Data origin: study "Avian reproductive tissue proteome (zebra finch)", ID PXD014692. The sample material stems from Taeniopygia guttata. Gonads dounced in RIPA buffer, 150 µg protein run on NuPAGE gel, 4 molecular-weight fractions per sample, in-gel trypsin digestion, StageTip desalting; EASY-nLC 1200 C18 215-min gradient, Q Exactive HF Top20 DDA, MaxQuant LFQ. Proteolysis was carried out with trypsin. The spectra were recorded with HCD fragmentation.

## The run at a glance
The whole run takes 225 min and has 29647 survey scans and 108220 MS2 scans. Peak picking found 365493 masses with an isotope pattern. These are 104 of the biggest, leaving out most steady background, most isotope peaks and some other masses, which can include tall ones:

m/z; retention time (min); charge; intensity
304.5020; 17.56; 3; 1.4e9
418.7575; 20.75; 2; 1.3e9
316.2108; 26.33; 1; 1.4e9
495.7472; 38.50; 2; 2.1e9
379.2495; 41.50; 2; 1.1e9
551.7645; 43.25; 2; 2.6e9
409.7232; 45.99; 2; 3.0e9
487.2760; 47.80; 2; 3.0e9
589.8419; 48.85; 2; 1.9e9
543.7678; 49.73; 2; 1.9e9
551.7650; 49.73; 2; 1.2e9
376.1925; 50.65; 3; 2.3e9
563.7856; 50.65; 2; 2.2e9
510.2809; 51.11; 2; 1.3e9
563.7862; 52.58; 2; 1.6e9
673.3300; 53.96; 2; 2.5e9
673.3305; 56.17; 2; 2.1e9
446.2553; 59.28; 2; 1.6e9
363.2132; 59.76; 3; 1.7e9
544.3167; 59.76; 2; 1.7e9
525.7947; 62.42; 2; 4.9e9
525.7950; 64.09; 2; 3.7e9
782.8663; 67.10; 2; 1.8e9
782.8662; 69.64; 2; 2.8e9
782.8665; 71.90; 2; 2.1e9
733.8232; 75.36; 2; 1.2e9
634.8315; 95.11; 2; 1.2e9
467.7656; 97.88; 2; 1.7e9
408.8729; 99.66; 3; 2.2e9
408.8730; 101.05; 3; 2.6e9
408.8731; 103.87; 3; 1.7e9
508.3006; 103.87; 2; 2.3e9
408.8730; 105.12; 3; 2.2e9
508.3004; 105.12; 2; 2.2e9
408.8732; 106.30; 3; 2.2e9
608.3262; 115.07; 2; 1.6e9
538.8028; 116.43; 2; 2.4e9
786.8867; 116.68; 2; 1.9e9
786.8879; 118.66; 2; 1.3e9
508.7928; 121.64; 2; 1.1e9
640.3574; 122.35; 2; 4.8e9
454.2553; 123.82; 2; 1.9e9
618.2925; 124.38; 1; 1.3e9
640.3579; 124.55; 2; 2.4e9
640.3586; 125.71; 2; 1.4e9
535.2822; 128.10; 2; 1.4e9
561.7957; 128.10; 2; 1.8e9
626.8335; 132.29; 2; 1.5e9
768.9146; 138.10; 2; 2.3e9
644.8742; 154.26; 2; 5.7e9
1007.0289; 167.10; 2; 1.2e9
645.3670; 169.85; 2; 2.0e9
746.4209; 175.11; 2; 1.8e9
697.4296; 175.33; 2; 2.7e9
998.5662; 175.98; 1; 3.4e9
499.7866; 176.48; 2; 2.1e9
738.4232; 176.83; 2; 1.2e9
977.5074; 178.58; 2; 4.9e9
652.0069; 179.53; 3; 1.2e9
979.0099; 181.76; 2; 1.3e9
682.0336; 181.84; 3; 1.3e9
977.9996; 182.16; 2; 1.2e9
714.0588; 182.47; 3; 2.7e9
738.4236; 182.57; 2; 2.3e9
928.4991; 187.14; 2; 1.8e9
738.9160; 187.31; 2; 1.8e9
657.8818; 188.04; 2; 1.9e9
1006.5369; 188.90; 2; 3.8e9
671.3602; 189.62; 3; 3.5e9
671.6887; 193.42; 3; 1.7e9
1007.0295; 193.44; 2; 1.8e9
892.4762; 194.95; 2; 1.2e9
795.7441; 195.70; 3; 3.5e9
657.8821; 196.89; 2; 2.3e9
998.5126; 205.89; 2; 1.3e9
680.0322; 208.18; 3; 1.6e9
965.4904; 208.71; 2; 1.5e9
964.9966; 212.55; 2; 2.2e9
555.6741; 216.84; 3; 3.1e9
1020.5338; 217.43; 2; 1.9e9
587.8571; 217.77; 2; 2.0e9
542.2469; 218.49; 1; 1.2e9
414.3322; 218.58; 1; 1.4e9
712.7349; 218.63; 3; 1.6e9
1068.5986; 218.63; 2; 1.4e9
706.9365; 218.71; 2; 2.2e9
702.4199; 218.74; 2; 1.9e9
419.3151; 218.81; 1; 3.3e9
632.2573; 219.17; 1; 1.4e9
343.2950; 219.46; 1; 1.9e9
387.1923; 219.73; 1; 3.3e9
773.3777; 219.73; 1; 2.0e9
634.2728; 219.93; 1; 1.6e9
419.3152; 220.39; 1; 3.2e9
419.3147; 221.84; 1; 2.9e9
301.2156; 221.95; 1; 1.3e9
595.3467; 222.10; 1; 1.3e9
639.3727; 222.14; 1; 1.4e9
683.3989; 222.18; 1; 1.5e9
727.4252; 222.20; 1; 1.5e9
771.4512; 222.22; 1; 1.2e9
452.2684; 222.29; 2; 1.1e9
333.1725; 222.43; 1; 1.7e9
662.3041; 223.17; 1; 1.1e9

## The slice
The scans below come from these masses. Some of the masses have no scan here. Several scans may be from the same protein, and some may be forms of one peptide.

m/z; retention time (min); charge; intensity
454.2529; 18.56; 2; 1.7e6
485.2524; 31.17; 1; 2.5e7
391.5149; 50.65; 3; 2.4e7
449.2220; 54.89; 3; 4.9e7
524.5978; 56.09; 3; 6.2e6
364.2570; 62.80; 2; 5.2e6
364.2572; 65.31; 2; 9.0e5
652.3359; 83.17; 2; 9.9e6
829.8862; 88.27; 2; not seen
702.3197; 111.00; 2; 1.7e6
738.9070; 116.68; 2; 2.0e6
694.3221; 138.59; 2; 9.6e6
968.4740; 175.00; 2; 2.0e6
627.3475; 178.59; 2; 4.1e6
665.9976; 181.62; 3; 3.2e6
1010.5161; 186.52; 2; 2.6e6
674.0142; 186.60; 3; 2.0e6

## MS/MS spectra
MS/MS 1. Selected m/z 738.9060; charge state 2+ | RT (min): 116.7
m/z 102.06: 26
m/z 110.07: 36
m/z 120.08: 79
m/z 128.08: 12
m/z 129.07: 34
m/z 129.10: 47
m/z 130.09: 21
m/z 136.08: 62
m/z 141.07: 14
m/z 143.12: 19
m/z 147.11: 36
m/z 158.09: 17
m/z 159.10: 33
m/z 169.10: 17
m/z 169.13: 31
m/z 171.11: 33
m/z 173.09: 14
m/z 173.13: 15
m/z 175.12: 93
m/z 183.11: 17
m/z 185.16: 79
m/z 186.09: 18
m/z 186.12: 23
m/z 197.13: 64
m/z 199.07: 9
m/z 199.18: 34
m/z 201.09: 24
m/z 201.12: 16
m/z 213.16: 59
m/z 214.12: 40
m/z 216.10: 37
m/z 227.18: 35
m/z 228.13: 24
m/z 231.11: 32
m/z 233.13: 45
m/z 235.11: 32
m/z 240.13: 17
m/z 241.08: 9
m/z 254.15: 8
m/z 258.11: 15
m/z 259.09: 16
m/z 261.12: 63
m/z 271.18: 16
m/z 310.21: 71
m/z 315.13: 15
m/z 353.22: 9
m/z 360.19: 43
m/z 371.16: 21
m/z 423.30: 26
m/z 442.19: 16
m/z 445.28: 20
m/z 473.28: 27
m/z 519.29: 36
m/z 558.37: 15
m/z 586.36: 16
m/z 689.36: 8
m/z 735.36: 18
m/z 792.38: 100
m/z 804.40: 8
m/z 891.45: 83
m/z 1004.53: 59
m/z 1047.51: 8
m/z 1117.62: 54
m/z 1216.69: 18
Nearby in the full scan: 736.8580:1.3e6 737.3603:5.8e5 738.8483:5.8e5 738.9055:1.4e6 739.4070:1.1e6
Peaks accounted for:
136.08: immonium Y
158.09: y1-NH3
175.12: y1
233.13: a2
261.12: b2
310.21: internal-PVL
360.19: b3
423.30: internal-PVLL
445.28: a4
473.28: b4
519.29: y5
558.37: a5
586.36: b5
735.36: y7
792.38: y8
891.45: y9
1004.53: y10
1117.62: y11
1216.69: y12
Candidate: YPVLLVGTDGSTVR
ID confidence: very high, 99%

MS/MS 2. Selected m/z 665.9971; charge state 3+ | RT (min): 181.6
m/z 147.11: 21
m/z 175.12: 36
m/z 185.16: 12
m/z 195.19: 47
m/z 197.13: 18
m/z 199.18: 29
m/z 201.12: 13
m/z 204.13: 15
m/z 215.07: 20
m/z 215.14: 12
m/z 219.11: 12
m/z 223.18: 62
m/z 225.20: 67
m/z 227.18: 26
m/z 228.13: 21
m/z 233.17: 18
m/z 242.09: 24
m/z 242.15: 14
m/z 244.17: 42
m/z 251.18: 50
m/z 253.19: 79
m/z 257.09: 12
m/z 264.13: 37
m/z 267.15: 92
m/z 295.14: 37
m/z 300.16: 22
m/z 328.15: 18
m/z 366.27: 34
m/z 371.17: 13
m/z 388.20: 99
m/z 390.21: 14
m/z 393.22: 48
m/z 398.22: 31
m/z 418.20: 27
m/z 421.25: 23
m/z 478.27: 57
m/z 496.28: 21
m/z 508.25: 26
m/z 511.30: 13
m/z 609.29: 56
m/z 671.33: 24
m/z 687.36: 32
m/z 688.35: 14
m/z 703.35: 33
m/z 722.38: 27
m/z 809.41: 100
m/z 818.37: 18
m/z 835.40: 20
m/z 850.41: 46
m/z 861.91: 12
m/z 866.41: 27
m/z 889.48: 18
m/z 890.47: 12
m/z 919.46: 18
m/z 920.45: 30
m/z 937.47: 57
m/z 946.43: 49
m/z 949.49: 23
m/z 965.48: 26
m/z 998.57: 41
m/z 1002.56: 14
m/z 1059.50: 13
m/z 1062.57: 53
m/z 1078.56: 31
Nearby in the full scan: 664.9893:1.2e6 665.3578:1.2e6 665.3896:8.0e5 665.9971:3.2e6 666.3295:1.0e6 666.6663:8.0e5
Peaks accounted for:
175.12: y1
233.17: a2
393.22: y3
398.22: b3
508.25: y4
511.30: b4
609.29: y5
671.33: b5
722.38: y6
809.41: y7
818.37: b6
919.46: y8-H2O
920.45: y8-NH3
937.47: y8
946.43: b7
1059.50: b8
Candidate: FIHIC[Carbamidomethyl]M[Oxidation]QLQSLTDAFR
ID confidence: very high, 99%

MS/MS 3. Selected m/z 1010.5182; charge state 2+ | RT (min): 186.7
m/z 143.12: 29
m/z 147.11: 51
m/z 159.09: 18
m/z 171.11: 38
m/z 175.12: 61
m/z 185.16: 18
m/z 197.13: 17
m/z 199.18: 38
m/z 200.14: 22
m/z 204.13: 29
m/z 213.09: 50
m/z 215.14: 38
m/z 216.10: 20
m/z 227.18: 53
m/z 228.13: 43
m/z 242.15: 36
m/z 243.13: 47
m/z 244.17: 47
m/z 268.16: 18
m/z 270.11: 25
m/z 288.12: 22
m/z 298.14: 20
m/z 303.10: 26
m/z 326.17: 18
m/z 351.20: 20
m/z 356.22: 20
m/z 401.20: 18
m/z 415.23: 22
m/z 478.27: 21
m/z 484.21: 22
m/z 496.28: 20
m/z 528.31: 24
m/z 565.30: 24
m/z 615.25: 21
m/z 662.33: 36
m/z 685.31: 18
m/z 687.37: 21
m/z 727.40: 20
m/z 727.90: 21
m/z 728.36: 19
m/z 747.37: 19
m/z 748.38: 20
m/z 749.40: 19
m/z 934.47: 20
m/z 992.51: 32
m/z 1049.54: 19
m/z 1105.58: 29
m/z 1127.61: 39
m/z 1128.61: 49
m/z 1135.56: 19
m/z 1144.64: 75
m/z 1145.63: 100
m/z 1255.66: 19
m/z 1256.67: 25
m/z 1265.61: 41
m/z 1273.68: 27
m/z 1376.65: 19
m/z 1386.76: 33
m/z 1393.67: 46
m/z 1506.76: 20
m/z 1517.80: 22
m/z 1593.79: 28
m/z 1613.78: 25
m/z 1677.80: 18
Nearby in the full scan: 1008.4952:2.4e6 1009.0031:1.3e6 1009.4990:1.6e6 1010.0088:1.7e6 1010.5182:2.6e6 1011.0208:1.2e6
Peaks accounted for:
175.12: y1
215.14: a2
243.13: b2
356.22: b3
401.20: internal-ELAS
496.28: b5-H2O
565.30: y5
992.51: y9
1105.58: y10
1265.61: y11
1376.65: y12-NH3
1393.67: y12
1506.76: y13
1593.79: y14
Candidate: LELASLQC[Carbamidomethyl]LNEALTSTTR
ID confidence: very high, 99%

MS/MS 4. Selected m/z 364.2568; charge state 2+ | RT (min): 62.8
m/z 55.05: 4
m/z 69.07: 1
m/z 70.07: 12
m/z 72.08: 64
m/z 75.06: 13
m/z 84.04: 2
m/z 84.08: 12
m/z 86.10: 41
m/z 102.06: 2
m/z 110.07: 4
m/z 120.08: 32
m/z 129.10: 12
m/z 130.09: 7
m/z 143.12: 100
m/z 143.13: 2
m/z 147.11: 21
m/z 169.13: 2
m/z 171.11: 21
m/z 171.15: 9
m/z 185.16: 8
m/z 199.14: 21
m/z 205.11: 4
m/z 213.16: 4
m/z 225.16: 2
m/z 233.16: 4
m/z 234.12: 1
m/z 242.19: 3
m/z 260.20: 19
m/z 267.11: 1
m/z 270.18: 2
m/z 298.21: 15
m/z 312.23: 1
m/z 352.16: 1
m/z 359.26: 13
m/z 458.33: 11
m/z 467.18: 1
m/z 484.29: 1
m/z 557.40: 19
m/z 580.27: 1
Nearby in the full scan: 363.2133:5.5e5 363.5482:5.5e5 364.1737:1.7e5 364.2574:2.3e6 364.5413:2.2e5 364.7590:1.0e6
Peaks accounted for:
72.08: immonium V
84.08: immonium K-NH3
86.10: immonium L/I
129.10: y1-H2O
130.09: y1-NH3
143.12: a2
147.11: y1
171.11: b2
171.15: internal-VV-CO
185.16: internal-IV-CO
199.14: internal-VV
213.16: internal-IV
242.19: a3
260.20: y2
270.18: b3
298.21: internal-VVV
312.23: internal-IVV
359.26: y3
458.33: y4
557.40: y5
Candidate: GIVVVLK
ID confidence: very high, 98%

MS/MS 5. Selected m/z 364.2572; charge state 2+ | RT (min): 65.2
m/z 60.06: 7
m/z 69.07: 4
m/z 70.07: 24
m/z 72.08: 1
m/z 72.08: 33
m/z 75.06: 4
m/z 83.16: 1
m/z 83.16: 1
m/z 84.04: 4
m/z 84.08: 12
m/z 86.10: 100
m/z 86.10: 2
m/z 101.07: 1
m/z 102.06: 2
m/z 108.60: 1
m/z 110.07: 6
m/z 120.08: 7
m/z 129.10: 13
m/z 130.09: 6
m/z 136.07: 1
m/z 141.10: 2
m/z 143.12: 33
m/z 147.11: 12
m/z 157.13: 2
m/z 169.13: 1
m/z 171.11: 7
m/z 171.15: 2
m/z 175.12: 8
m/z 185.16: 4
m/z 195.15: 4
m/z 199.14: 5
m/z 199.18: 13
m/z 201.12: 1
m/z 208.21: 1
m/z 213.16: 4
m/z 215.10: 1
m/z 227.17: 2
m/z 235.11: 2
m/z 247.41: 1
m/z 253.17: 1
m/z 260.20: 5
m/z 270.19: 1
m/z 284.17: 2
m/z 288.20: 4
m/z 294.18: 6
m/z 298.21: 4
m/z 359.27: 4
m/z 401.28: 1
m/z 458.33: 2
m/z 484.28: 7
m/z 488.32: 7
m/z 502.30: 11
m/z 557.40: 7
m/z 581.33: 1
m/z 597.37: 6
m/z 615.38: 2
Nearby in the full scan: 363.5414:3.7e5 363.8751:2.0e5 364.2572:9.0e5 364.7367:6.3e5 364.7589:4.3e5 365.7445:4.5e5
Same precursor as scan 4, but 2 min later. Recurring here: that scan's b2, y1, y2, y3, y4 and y5.
Peaks accounted for:
72.08: immonium V
84.08: immonium K-NH3
86.10: immonium L/I
129.10: y1-H2O
130.09: y1-NH3
143.12: a2
147.11: y1
171.11: b2
171.15: internal-VV-CO
185.16: internal-IV-CO
199.14: internal-VV
213.16: internal-IV
260.20: y2
298.21: internal-VVV
359.27: y3
458.33: y4
557.40: y5
Candidate: GIVVVLK
ID confidence: moderate, 75%

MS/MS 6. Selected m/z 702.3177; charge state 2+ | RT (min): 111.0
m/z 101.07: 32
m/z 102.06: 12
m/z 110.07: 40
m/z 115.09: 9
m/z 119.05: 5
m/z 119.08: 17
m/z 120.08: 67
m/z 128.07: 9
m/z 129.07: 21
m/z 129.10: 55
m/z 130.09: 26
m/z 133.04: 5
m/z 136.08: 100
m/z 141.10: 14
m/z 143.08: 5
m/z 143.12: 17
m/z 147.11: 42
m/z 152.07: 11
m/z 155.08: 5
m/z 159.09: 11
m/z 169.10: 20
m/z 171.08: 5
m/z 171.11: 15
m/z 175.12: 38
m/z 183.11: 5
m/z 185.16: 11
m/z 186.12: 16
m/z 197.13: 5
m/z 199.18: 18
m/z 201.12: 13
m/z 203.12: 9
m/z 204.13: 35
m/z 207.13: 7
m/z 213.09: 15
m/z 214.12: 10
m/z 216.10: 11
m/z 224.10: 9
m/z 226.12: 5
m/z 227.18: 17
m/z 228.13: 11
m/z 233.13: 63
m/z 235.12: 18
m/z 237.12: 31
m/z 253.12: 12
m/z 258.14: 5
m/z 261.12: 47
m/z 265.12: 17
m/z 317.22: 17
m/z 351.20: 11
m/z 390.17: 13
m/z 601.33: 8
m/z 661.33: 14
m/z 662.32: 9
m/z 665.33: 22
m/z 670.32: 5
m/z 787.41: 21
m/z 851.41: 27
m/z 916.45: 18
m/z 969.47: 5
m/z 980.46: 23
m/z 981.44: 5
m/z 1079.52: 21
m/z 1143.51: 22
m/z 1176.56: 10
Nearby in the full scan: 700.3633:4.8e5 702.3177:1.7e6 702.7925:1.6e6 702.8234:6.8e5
Peaks accounted for:
102.06: immonium E
136.08: immonium Y
159.09: immonium W
175.12: y1
233.13: a2
261.12: b2
390.17: internal-PYE
601.33: y5-CH4SO
665.33: y5
670.32: precursor-CH4SO++
787.41: y6-CH4SO
851.41: y6
916.45: y7-CH4SO
980.46: y7
1079.52: y8-CH4SO
1143.51: y8
1176.56: y9-CH4SO
Candidate: YPYEWTLM[Oxidation]ER
ID confidence: very high, 99%

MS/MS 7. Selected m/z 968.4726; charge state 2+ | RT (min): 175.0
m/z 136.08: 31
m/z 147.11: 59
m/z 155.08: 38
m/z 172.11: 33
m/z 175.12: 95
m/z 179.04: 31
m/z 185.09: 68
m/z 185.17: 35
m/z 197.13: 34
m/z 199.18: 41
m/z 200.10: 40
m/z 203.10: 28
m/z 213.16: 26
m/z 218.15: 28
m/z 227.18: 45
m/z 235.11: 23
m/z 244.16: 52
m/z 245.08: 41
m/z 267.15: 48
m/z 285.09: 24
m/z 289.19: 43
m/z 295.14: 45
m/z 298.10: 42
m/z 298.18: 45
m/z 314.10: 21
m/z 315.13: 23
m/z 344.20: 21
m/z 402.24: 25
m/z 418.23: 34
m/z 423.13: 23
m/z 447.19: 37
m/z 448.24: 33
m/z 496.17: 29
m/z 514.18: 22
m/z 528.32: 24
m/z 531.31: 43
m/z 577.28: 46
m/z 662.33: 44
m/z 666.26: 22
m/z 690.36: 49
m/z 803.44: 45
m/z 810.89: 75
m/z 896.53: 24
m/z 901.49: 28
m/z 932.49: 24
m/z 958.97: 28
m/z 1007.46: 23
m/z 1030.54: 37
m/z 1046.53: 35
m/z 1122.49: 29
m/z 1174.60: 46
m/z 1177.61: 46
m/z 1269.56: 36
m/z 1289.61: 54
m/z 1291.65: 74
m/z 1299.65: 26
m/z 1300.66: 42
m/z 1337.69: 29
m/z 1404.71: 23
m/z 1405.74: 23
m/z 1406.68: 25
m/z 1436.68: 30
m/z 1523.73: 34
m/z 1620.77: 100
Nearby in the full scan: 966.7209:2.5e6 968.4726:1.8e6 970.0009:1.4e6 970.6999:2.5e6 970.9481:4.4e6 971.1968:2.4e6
Peaks accounted for:
175.12: y1
185.09: b2-H2O
203.10: b2
298.18: b3-H2O
447.19: internal-PSFD
448.24: y3
577.28: y4
690.36: y5
803.44: y6
810.89: y13++
932.49: y7
1046.53: y8
1174.60: y9
1289.61: y10
1436.68: y11
1523.73: y12
1620.77: y13
Candidate: TTLPSFDQNELLEC[Carbamidomethyl]IR
ID confidence: high, 90%

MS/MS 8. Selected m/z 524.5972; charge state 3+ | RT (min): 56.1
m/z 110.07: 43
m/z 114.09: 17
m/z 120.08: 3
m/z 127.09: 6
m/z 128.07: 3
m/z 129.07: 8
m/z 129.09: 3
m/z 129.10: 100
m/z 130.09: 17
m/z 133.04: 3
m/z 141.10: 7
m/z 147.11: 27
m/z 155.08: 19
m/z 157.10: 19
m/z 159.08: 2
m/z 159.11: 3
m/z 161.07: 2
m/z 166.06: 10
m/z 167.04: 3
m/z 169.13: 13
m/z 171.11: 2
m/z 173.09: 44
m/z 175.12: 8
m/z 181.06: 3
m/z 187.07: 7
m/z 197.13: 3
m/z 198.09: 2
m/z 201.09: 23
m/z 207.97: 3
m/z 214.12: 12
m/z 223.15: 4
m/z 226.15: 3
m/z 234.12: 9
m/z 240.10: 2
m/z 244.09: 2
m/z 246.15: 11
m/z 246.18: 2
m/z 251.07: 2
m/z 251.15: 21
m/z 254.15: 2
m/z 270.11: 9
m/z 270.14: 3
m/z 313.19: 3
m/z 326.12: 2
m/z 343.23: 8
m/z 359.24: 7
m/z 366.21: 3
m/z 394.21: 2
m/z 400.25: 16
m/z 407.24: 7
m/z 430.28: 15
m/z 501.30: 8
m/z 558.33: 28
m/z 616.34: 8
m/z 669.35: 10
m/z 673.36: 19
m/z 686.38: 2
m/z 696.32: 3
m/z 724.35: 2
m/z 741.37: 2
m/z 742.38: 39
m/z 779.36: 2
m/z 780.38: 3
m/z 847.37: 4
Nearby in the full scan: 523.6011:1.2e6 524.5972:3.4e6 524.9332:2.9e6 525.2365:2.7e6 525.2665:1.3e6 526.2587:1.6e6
Peaks accounted for: none made
Candidate: not identified

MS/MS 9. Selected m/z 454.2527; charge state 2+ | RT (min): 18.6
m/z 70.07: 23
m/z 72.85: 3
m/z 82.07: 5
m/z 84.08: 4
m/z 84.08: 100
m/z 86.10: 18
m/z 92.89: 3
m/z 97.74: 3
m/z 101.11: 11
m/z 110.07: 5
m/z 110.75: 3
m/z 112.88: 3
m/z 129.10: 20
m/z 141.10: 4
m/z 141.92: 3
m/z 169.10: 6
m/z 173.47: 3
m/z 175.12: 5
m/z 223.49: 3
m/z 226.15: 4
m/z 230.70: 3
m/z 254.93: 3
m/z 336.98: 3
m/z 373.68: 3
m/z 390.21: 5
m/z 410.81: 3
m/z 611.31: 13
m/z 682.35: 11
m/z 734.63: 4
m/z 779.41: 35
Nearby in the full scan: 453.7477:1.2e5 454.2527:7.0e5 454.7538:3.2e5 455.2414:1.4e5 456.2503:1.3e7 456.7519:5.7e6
Peaks accounted for:
70.07: immonium P
84.08: immonium K-NH3
101.11: a1
175.12: y1
226.15: b2
390.21: y7++
611.31: y5
682.35: y6
779.41: y7
Candidate: KPASSYVR
ID confidence: moderate, 80%

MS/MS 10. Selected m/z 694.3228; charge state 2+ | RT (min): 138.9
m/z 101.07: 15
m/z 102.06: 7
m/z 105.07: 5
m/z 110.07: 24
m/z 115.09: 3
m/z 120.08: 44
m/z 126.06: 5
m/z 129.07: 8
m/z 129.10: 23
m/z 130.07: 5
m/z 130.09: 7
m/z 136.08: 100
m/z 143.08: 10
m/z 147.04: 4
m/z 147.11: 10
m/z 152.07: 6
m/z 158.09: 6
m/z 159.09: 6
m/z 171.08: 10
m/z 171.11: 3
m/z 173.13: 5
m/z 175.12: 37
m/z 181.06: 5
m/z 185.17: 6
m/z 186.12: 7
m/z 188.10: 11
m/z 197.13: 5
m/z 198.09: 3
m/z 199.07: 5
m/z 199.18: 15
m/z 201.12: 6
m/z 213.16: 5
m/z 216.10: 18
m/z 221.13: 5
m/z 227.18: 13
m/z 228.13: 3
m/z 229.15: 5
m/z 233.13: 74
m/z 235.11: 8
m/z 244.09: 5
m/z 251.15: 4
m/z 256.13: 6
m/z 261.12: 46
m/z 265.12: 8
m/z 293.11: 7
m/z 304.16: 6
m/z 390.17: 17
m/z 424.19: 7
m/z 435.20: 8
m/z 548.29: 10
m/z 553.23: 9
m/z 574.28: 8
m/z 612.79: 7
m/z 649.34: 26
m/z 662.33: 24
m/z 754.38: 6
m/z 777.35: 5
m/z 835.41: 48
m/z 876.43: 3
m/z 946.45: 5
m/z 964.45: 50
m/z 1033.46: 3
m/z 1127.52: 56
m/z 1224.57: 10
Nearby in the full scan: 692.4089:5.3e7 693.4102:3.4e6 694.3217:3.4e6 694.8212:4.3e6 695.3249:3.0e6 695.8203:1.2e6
Against scan 6, this peptide measures about 15.99 Da lighter. Recurring here: that scan's b2 and y1. Shifted by that mass: that scan's y5 to 649.34, y6 to 835.41, y7 to 964.45, y8 to 1127.52.
Peaks accounted for:
102.06: immonium E
136.08: immonium Y
158.09: y1-NH3
159.09: immonium W
175.12: y1
233.13: a2
261.12: b2
265.12: internal-YE-CO
293.11: internal-YE
304.16: y2
390.17: internal-PYE
424.19: b3
435.20: y3
548.29: y4
553.23: b4
612.79: y9++
649.34: y5
835.41: y6
946.45: y7-H2O
964.45: y7
1127.52: y8
1224.57: y9
Candidate: YPYEWTLMER
ID confidence: very high, 99%

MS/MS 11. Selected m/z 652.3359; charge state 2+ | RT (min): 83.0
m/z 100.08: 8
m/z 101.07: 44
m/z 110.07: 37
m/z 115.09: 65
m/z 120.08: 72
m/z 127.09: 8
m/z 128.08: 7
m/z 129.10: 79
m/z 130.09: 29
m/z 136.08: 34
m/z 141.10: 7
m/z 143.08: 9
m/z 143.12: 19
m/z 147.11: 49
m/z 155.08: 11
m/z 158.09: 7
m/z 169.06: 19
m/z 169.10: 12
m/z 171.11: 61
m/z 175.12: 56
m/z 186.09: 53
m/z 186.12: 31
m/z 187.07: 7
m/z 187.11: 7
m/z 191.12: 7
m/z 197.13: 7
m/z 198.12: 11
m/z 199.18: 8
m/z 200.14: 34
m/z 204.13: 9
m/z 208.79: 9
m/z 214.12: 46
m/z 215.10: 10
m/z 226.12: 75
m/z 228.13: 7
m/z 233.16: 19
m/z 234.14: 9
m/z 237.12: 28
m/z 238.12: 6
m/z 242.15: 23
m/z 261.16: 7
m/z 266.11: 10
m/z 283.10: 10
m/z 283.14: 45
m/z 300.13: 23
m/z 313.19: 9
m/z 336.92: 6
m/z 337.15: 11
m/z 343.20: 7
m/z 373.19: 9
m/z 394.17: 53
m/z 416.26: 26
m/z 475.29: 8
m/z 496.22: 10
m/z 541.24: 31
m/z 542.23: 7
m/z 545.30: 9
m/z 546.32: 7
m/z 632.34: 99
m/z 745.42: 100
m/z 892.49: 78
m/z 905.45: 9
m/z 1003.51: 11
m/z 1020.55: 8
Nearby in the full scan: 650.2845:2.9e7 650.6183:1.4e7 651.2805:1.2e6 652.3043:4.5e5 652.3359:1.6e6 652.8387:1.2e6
Peaks accounted for:
101.07: immonium Q
120.08: immonium F
158.09: y1-NH3
169.06: b2-H2O
175.12: y1
187.07: b2
242.15: internal-AAV
266.11: b3-H2O
283.14: internal-GPQ
373.19: internal-PQF
394.17: b4-H2O
416.26: y4
541.24: b5-H2O
545.30: y5
632.34: y6
745.42: y7
892.49: y8
1003.51: y9-NH3
1020.55: y9
Candidate: EGPQFISEAAVR
ID confidence: very high, 99%

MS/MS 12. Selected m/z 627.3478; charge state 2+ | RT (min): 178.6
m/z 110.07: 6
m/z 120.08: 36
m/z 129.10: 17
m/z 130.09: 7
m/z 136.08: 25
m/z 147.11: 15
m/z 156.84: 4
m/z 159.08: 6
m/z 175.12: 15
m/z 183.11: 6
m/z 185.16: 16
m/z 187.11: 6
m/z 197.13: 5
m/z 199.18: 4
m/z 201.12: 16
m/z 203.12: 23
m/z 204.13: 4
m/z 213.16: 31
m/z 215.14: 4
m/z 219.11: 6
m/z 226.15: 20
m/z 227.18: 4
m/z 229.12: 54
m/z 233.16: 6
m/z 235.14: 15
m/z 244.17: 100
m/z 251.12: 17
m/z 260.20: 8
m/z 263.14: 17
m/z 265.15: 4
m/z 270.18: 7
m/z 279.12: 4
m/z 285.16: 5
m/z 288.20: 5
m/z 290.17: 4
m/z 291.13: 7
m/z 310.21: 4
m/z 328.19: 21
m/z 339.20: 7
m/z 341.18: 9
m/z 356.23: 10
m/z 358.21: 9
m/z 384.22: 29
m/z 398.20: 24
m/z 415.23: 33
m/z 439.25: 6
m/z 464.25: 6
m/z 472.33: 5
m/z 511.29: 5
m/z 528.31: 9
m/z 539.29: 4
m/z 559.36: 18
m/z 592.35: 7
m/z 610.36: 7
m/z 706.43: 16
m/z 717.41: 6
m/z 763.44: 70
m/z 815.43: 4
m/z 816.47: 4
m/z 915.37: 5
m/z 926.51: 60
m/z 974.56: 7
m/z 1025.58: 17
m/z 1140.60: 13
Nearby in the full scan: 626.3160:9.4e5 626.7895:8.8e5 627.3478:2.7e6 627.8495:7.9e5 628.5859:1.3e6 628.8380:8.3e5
Peaks accounted for:
120.08: immonium F
136.08: immonium Y
175.12: y1
201.12: a2
229.12: b2
288.20: y2
328.19: b3
472.33: y4
559.36: y5
706.43: y6
763.44: y7
926.51: y8
1025.58: y9
1140.60: y10
Candidate: IDVYGFSALLR
ID confidence: very high, 99%

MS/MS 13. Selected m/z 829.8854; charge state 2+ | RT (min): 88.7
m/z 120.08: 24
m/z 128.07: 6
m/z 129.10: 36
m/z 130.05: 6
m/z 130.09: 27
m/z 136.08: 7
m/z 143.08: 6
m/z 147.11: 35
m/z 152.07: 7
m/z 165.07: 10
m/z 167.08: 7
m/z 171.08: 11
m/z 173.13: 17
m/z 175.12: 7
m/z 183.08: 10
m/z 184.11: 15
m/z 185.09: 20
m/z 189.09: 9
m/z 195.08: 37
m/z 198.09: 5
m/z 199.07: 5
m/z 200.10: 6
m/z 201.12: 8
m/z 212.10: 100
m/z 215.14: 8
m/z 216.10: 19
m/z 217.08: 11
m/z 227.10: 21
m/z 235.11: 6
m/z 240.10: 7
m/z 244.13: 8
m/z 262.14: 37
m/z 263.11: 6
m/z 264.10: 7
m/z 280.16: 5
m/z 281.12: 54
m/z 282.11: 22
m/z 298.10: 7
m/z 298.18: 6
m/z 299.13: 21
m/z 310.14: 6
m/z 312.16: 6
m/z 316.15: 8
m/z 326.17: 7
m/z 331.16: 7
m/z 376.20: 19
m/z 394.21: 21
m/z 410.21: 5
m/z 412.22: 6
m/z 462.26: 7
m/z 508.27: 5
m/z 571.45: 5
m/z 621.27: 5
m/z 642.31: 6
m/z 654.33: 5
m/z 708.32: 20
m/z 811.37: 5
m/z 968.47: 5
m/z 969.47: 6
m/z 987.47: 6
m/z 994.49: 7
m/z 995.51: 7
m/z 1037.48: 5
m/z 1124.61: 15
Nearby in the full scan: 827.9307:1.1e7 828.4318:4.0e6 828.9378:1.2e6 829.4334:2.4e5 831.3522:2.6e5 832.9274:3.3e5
Peaks accounted for: none made
Candidate: unassigned

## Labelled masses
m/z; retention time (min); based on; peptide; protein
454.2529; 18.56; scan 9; KPASSYVR (uncertain); RPL28, if the peptide is right
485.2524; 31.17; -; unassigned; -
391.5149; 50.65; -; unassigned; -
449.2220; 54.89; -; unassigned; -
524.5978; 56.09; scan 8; unassigned; -
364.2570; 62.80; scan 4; GIVVVLK; RPL28
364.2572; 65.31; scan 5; GIVVVLK (uncertain); RPL28, if the peptide is right
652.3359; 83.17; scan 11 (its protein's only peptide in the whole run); EGPQFISEAAVR; EMC6 (rests on one peptide)
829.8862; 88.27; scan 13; unassigned; -
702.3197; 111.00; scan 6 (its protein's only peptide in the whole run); YPYEWTLM[Oxidation]ER; NDUFA1 (rests on one peptide)
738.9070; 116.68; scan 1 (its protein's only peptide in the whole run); YPVLLVGTDGSTVR; Mitochondrial ribosomal protein L55 (A0A674H619) (rests on one peptide)
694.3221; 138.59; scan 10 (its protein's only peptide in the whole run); YPYEWTLMER; NDUFA1 (rests on one peptide)
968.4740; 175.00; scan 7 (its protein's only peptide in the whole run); TTLPSFDQNELLEC[Carbamidomethyl]IR; BCAT1 (rests on one peptide)
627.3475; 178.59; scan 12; IDVYGFSALLR; PEF1
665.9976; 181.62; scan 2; FIHIC[Carbamidomethyl]M[Oxidation]QLQSLTDAFR; PEF1
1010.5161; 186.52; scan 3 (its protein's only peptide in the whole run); LELASLQC[Carbamidomethyl]LNEALTSTTR; DNAJC2 (rests on one peptide)
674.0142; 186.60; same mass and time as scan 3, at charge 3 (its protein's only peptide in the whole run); LELASLQC[Carbamidomethyl]LNEALTSTTR; DNAJC2 (rests on one peptide)

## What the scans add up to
- Scans 2 and 12: 2 peptides of Peflin (PEF1, A0A674HEP3). These scans cover residues 125-135 and 199-214 of its 240 residues.